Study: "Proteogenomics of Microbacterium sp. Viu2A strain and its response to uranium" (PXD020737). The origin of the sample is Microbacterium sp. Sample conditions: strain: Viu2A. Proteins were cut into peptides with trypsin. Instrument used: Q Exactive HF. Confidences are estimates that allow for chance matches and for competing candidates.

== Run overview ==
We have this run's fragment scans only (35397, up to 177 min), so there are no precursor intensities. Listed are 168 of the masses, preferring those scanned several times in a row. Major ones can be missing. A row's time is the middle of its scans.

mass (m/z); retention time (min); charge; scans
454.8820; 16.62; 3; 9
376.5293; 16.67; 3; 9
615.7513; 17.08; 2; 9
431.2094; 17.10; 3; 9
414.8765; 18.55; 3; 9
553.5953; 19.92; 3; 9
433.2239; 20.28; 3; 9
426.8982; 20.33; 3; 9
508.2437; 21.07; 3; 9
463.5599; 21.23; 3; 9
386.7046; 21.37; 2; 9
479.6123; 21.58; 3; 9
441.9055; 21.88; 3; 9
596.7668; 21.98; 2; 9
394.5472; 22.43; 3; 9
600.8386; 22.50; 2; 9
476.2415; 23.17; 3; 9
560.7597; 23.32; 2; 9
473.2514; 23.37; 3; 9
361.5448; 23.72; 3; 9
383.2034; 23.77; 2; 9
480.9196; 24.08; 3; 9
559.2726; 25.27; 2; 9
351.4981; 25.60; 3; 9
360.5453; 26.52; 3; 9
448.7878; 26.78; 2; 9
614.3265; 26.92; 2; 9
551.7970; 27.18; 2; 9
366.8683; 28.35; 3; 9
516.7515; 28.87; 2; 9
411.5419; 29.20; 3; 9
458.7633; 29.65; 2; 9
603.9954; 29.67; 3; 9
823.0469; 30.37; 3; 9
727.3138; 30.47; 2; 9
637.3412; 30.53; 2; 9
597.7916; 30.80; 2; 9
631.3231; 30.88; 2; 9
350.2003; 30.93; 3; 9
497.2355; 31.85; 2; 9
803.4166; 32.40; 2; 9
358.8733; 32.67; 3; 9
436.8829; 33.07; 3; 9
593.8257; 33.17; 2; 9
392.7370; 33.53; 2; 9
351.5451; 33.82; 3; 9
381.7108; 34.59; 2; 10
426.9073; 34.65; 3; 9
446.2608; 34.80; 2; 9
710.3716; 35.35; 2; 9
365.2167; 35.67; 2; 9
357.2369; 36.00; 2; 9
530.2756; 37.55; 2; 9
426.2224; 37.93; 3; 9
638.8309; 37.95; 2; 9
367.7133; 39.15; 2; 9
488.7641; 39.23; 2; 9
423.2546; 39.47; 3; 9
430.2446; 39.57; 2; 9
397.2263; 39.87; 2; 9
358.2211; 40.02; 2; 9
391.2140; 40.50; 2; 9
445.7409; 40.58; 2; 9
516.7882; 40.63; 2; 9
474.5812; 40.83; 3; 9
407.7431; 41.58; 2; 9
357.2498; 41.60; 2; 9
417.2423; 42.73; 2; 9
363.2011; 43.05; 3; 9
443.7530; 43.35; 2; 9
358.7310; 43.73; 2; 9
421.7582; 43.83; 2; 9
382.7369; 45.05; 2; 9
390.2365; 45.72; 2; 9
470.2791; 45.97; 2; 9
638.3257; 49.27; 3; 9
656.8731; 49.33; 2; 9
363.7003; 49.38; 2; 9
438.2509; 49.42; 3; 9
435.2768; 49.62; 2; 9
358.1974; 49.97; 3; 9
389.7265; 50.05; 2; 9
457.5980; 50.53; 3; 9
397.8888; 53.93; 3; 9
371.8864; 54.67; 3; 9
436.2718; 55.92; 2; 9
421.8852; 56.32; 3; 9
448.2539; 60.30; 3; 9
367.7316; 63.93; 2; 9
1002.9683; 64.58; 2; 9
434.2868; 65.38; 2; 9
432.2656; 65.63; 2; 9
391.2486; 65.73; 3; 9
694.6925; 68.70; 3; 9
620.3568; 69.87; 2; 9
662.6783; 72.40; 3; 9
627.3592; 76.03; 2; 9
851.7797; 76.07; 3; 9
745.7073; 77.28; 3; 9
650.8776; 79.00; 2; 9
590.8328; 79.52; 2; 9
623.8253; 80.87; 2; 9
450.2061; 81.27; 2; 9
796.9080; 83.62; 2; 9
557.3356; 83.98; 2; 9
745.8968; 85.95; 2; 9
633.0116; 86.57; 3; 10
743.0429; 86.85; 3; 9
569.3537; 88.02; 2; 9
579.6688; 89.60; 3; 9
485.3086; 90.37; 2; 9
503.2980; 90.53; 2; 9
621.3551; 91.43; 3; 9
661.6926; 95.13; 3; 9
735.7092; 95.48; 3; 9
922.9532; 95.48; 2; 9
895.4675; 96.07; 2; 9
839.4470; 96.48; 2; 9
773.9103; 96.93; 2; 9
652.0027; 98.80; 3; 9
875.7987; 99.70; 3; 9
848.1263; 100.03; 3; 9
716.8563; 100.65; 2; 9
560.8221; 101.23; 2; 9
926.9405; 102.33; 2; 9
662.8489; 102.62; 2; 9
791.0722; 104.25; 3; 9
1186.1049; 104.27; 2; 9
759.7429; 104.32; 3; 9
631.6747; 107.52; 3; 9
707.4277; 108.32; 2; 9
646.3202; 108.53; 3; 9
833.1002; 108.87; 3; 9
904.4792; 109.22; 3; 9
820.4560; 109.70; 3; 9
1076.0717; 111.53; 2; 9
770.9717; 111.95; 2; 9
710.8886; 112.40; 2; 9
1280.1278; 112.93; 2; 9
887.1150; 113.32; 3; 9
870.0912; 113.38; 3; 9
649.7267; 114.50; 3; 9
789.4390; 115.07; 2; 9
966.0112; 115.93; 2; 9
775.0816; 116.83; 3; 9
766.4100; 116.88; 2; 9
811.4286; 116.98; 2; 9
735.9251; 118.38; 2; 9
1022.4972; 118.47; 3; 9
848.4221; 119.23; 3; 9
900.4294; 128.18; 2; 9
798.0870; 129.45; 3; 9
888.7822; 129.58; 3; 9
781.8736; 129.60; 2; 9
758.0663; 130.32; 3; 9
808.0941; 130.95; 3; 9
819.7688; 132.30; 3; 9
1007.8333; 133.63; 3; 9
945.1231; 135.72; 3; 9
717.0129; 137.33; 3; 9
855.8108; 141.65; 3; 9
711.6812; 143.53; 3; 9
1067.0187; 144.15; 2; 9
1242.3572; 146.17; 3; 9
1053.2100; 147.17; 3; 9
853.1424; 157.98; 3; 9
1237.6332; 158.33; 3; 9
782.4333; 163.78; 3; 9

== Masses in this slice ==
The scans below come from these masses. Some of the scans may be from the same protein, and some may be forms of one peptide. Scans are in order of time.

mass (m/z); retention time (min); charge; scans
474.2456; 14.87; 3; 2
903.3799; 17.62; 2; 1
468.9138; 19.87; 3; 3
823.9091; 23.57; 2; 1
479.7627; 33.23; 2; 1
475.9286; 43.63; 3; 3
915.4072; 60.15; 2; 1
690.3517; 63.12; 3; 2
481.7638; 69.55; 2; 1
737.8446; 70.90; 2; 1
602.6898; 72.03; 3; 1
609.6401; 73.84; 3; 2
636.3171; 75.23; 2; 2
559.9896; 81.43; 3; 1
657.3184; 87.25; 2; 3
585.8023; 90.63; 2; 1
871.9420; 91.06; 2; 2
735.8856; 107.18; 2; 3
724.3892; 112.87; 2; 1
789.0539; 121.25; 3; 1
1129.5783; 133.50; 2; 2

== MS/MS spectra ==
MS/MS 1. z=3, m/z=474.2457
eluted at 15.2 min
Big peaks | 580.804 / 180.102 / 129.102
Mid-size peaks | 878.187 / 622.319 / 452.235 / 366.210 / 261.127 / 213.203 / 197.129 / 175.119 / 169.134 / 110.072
Assignment: LM[+15.9949]EKGDTGRLER
Confidence: highly likely, 90%
From: UTP--glucose-1-phosphate uridylyltransferase (galU, A0AAD3X3Z9, Microbacterium maritypicum)
Fragment ions:
mz,ion
175.119,y1+
197.129,b2-CH4SO+
261.127,b2+
366.210,y6++
452.235,y8++
580.804,y10++

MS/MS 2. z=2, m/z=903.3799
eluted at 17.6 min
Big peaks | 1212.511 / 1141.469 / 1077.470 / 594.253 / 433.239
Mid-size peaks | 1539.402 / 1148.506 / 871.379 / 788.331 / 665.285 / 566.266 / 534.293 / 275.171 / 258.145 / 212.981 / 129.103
Assignment: [+42.0106]-STPEHASDEEM[+15.9949]TSAQK
Confidence: highly likely, 90%
From: Multidrug transporter (NMQ05_17170, A0ACD4B5H9, Microbacterium maritypicum)
Fragment ions:
mz,ion
129.103,y1-H2O+
258.145,y2-NH3+
275.171,y2+
433.239,y4+
534.293,y5+
594.253,b5+
665.285,b6+
788.331,y14++
871.379,parent-CH4SO++
1077.470,y10-CH4SO+
1141.469,y10+
1148.506,y11-CH4SO+
1212.511,y11+

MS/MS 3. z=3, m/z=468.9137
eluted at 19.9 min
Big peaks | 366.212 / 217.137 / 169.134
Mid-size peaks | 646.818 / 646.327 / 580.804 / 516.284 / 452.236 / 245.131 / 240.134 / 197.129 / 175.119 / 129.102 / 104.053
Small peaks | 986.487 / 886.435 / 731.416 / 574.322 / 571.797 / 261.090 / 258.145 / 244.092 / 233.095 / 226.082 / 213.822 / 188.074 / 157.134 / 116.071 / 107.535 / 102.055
Against scan 1, the neutral mass is about 16.00 Da lighter. Recurring here: that scan's y1+, y6++, y8++ and y10++. Moved by the same mass: that scan's b2+ to 245.131.
Assignment: LMEKGDTGRLER
Confidence: almost certain, 99%
From: UTP--glucose-1-phosphate uridylyltransferase (galU, A0AAD3X3Z9, Microbacterium maritypicum)
Fragment ions:
mz,ion
102.055,imm E
104.053,imm M
175.119,y1+
217.137,a2+
233.095,internal ME-CO
240.134,internal EK-H2O
245.131,b2+
258.145,internal EK
261.090,internal ME
366.212,y6++
452.236,y8++
516.284,y9++
571.797,y10-H2O++
580.804,y10++
646.327,y11++
731.416,y6+
886.435,y8-NH3+

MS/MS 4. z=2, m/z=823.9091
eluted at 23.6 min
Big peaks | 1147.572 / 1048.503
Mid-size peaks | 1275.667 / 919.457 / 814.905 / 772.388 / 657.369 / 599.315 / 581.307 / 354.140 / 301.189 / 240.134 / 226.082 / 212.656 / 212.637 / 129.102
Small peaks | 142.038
Assignment: ENQKVEFDAERGPK
Confidence: almost certain, 99%
From: Cold-shock protein (NMQ05_01590, A0ACD4B760, Microbacterium maritypicum)
Fragment ions:
mz,ion
129.102,y1-H2O+
226.082,b2-H2O+
301.189,y3+
354.140,b3-H2O+
581.307,b5-H2O+
599.315,b5+
657.369,y6+
772.388,y7+
814.905,parent-H2O++
919.457,y8+
1048.503,y9+
1147.572,y10+
1275.667,y11+

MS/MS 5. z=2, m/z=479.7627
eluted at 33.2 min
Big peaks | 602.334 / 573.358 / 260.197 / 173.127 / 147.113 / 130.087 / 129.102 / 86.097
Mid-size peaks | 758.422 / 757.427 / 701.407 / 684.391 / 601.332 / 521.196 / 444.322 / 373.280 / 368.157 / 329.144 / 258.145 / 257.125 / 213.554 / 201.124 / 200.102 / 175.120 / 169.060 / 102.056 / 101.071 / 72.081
Assignment: EGAQEAILK
Confidence: almost certain, 99%
From: DNA ligase (ligA1, A0A4Y4B5C3, Microbacterium maritypicum)
Fragment ions:
mz,ion
86.097,imm L/I
101.071,imm Q
102.056,a1+
129.102,y1-H2O+
130.087,y1-NH3+
147.113,y1+
169.060,b2-H2O+
200.102,internal AQ
257.125,internal GAQ
260.197,y2+
329.144,internal AQE
368.157,b4-H2O+
373.280,y3+
444.322,y4+
573.358,y5+
684.391,y6-NH3+
701.407,y6+

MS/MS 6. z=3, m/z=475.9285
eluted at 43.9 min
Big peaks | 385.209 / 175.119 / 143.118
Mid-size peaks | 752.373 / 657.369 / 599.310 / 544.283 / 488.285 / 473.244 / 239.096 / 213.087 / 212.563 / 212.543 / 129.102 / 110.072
Assignment: RRPFPDLASPNR
Confidence: highly likely, 90%
From: DNA polymerase I (polA, A0A4Y4B5C0, Microbacterium maritypicum)
Fragment ions:
mz,ion
175.119,y1+
213.087,internal PD
385.209,b6++
473.244,y4+
544.283,y5+
657.369,y6+

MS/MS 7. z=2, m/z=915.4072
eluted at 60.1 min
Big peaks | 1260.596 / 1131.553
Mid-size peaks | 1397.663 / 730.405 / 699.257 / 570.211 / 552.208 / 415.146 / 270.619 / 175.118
Assignment: [+42.0106]-SDSTHEGTNEGALWGAR
Confidence: highly likely, 90%
From: Argininosuccinate lyase (argH, A0A4Y4B697, Microbacterium maritypicum)
Fragment ions:
mz,ion
175.118,y1+
415.146,b4-H2O+
552.208,b5-H2O+
570.211,b5+
699.257,b6+
730.405,y7+
1131.553,y11+
1260.596,y12+
1397.663,y13+

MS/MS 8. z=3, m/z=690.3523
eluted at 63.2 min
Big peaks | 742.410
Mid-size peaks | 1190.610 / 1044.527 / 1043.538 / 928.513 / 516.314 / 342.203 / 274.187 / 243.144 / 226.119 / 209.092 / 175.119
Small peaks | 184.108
Assignment: NKNAISNHFDSVPELEVR
Confidence: highly likely, 90%
From: UTP--glucose-1-phosphate uridylyltransferase (galU, A0AAD3X3Z9, Microbacterium maritypicum)
Fragment ions:
mz,ion
175.119,y1+
226.119,b2-NH3+
243.144,b2+
274.187,y2+
342.203,internal LEV
516.314,y4+
742.410,y6+
928.513,y8+
1043.538,y9+
1190.610,y10+

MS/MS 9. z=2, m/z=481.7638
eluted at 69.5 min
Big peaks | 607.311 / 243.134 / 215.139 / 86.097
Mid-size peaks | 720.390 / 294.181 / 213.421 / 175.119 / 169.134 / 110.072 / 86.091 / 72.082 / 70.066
Assignment: LEIPSEFK
Confidence: highly likely, 90%
From: Acetylglutamate kinase (argB, A0ACD4B9X3, Microbacterium maritypicum)
Fragment ions:
mz,ion
70.066,imm P
86.097,imm L/I
215.139,a2+
243.134,b2+
294.181,y2+
607.311,y5+
720.390,y6+

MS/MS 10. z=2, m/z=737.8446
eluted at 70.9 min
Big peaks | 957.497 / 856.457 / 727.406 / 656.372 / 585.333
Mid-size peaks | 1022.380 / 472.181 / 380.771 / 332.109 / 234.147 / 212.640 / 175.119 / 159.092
Assignment: ESDWTEAAPEALR
Confidence: almost certain, 99%
From: DNA polymerase I (polA, A0A4Y4B5C0, Microbacterium maritypicum)
Fragment ions:
mz,ion
159.092,imm W
175.119,y1+
332.109,b3+
585.333,y5+
656.372,y6+
727.406,y7+
856.457,y8+
957.497,y9+

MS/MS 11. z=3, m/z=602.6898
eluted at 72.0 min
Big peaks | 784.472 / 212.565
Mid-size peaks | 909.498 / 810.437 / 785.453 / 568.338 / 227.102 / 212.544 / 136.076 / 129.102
Assignment: KAGDVIPEVLGPVVEKR
Confidence: about even, 60%
Alternatives: something else, about even, 40%
From: DNA ligase (ligA1, A0A4Y4B5C3, Microbacterium maritypicum), if the peptide is right
Fragment ions:
mz,ion
227.102,internal PE
784.472,y7+
810.437,b8+
909.498,b9+

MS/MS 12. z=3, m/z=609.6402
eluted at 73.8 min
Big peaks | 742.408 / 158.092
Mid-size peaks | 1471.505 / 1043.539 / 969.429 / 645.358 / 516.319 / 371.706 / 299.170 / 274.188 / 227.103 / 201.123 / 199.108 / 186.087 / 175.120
Compared with scan 8, this peptide measures about 242.14 Da lighter. Shared peaks include that scan's y1+, y2+, y4+, y6+ and y9+.
Assignment: NAISNHFDSVPELEVR
Confidence: almost certain, 99%
From: UTP--glucose-1-phosphate uridylyltransferase (galU, A0AAD3X3Z9, Microbacterium maritypicum)
Fragment ions:
mz,ion
158.092,a2+
175.120,y1+
186.087,b2+
199.108,internal PE-CO
201.123,internal IS
227.103,internal PE
274.188,y2+
299.170,b3+
371.706,y6++
516.319,y4+
645.358,y5+
742.408,y6+
1043.539,y9+

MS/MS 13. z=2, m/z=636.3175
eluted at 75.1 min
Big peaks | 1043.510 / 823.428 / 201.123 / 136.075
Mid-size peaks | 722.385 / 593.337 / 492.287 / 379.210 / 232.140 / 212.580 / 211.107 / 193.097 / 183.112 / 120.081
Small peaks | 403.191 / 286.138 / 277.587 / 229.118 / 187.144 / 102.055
Assignment: EVGYTETIFGR
Confidence: almost certain, 99%
From: DNA polymerase I (polA, A0A4Y4B5C0, Microbacterium maritypicum)
Fragment ions:
mz,ion
102.055,a1+
120.081,imm F
136.075,imm Y
201.123,a2+
211.107,b2-H2O+
229.118,b2+
232.140,y2+
286.138,b3+
379.210,y3+
492.287,y4+
593.337,y5+
722.385,y6+
823.428,y7+
1043.510,y9+

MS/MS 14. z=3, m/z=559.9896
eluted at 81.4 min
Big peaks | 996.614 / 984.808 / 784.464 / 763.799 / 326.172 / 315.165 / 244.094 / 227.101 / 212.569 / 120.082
Assignment: AGDVIPEVLGPVVEKR
Confidence: about even, 60%
Alternatives: something else, about even, 40%
From: DNA ligase (ligA1, A0A4Y4B5C3, Microbacterium maritypicum), if the peptide is right
Fragment ions:
mz,ion
244.094,b3+
326.172,internal PEV
784.464,y7+
996.614,y9+

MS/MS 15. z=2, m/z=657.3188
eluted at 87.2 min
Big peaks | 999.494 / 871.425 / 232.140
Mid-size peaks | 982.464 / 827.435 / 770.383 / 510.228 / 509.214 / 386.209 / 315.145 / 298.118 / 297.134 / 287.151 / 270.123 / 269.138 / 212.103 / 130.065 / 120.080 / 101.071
Assignment: QWQTLFYDGR
Confidence: almost certain, 99%
From: Acetolactate synthase (PWF71_09400, A0AAJ5SGX7, Microbacterium maritypicum)
Fragment ions:
mz,ion
101.071,a1+
120.080,imm F
232.140,y2+
287.151,a2+
297.134,b2-H2O+
298.118,b2-NH3+
315.145,b2+
510.228,y4+
770.383,y6+
871.425,y7+
982.464,y8-NH3+
999.494,y8+

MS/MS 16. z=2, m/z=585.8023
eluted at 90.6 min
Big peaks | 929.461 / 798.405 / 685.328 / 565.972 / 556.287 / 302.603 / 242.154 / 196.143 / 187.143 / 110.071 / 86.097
Assignment: QLMIEYFAR
Confidence: almost certain, 99%
From: DNA polymerase I (polA, A0A4Y4B5C0, Microbacterium maritypicum)
Fragment ions:
mz,ion
86.097,imm L/I
242.154,b2+
556.287,y4+
685.328,y5+
798.405,y6+
929.461,y7+

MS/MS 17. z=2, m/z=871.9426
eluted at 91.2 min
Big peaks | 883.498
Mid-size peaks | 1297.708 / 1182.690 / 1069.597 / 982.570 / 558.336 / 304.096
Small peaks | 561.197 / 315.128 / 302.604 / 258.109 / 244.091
Assignment: MGDAADLSVPLDVQVGR
Confidence: highly likely, 90%
From: DNA polymerase I (polA, A0A4Y4B5C0, Microbacterium maritypicum)
Fragment ions:
mz,ion
244.091,internal GDA
258.109,internal DAA
304.096,b3+
315.128,internal GDAA
558.336,y5+
561.197,b6+
883.498,y8+
982.570,y9+
1069.597,y10+
1182.690,y11+
1297.708,y12+

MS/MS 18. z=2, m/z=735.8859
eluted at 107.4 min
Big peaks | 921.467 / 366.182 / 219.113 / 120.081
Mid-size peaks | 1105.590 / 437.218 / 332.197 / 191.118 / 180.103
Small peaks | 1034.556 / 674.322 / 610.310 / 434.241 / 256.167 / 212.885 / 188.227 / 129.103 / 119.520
Assignment: AFFALPVDNFTTK
Confidence: highly likely, 90%
From: DNA polymerase I (polA, A0A4Y4B5C0, Microbacterium maritypicum)
Fragment ions:
mz,ion
120.081,imm F
129.103,y1-H2O+
191.118,a2+
219.113,b2+
332.197,internal FAL
366.182,b3+
437.218,b4+
921.467,y8+
1034.556,y9+
1105.590,y10+

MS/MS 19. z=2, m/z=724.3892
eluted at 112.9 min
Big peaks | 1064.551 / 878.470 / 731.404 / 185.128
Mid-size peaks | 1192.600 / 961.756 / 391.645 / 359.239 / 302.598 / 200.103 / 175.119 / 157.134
Assignment: ALAQWFGSLDAIR
Confidence: almost certain, 99%
From: DNA ligase (ligA1, A0A4Y4B5C3, Microbacterium maritypicum)
Fragment ions:
mz,ion
157.134,a2+
175.119,y1+
185.128,b2+
200.103,internal AQ
359.239,y3+
731.404,y7+
878.470,y8+
1064.551,y9+
1192.600,y10+

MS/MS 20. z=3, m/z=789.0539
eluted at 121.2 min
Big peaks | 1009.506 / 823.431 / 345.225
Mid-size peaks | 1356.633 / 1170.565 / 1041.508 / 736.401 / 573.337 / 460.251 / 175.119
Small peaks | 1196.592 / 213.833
Assignment: GATAGTKPDIEEWWSYLDGLR
Confidence: highly likely, 90%
From: Acetolactate synthase (PWF71_09400, A0AAJ5SGX7, Microbacterium maritypicum)
Fragment ions:
mz,ion
175.119,y1+
345.225,y3+
460.251,y4+
573.337,y5+
736.401,y6+
823.431,y7+
1009.506,y8+
1170.565,b12+
1356.633,b13+

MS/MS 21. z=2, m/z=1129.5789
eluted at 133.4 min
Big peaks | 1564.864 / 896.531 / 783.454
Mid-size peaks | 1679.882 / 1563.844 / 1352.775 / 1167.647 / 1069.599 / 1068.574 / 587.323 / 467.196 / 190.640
Assignment: FGFDIDPDALVGDLPVGVQQR
Confidence: highly likely, 90%
From: ABC transporter ATP-binding protein (NMQ05_06235, A0ACD4B9D9, Microbacterium maritypicum)
Fragment ions:
mz,ion
467.196,b4+
587.323,y5+
783.454,y7+
896.531,y8+
1068.574,y10+
1167.647,y11+
1563.844,y15+

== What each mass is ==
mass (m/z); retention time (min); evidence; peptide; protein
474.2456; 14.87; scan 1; LM[+15.9949]EKGDTGRLER; galU
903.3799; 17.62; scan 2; [+42.0106]-STPEHASDEEM[+15.9949]TSAQK; Multidrug transporter (A0ACD4B5H9)
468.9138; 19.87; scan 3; LMEKGDTGRLER; galU
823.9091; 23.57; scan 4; ENQKVEFDAERGPK; Cold-shock protein (A0ACD4B760)
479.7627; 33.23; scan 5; EGAQEAILK; ligA1
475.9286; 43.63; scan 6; RRPFPDLASPNR; polA
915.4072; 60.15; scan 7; [+42.0106]-SDSTHEGTNEGALWGAR; argH
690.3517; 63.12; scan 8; NKNAISNHFDSVPELEVR; galU
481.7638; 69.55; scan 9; LEIPSEFK; argB
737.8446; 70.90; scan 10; ESDWTEAAPEALR; polA
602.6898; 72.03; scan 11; KAGDVIPEVLGPVVEKR (uncertain); ligA1, if the peptide is right
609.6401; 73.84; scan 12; NAISNHFDSVPELEVR; galU
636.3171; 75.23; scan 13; EVGYTETIFGR; polA
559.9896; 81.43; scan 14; AGDVIPEVLGPVVEKR (uncertain); ligA1, if the peptide is right
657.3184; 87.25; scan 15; QWQTLFYDGR; Acetolactate synthase (A0AAJ5SGX7)
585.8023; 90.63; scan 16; QLMIEYFAR; polA
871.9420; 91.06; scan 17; MGDAADLSVPLDVQVGR; polA
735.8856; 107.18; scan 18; AFFALPVDNFTTK; polA
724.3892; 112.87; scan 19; ALAQWFGSLDAIR; ligA1
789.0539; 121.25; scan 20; GATAGTKPDIEEWWSYLDGLR; Acetolactate synthase (A0AAJ5SGX7)
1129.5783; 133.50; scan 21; FGFDIDPDALVGDLPVGVQQR; ABC transporter ATP-binding protein (A0ACD4B9D9)

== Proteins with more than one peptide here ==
- Scans 1, 3, 8 and 12: 3 peptides of UTP--glucose-1-phosphate uridylyltransferase (galU, A0AAD3X3Z9, Microbacterium maritypicum). These scans cover residues 61-90 of its 295 residues.
- Scans 5 and 19: 2 peptides of DNA ligase (ligA1, A0A4Y4B5C3, Microbacterium maritypicum). These scans cover residues 618-630 and 709-717 of its 777 residues. Scans 11 and 14 may belong here too.
- Scans 6, 10, 13, 16, 17 and 18: 6 peptides of DNA polymerase I (polA, A0A4Y4B5C0, Microbacterium maritypicum). These scans cover residues 21-33, 356-368, 734-742, 759-781 and 852-868 of its 877 residues.
- Scans 15 and 20: 2 peptides of Acetolactate synthase (PWF71_09400, A0AAJ5SGX7, Microbacterium maritypicum). These scans cover residues 353-373 and 499-508 of its 600 residues.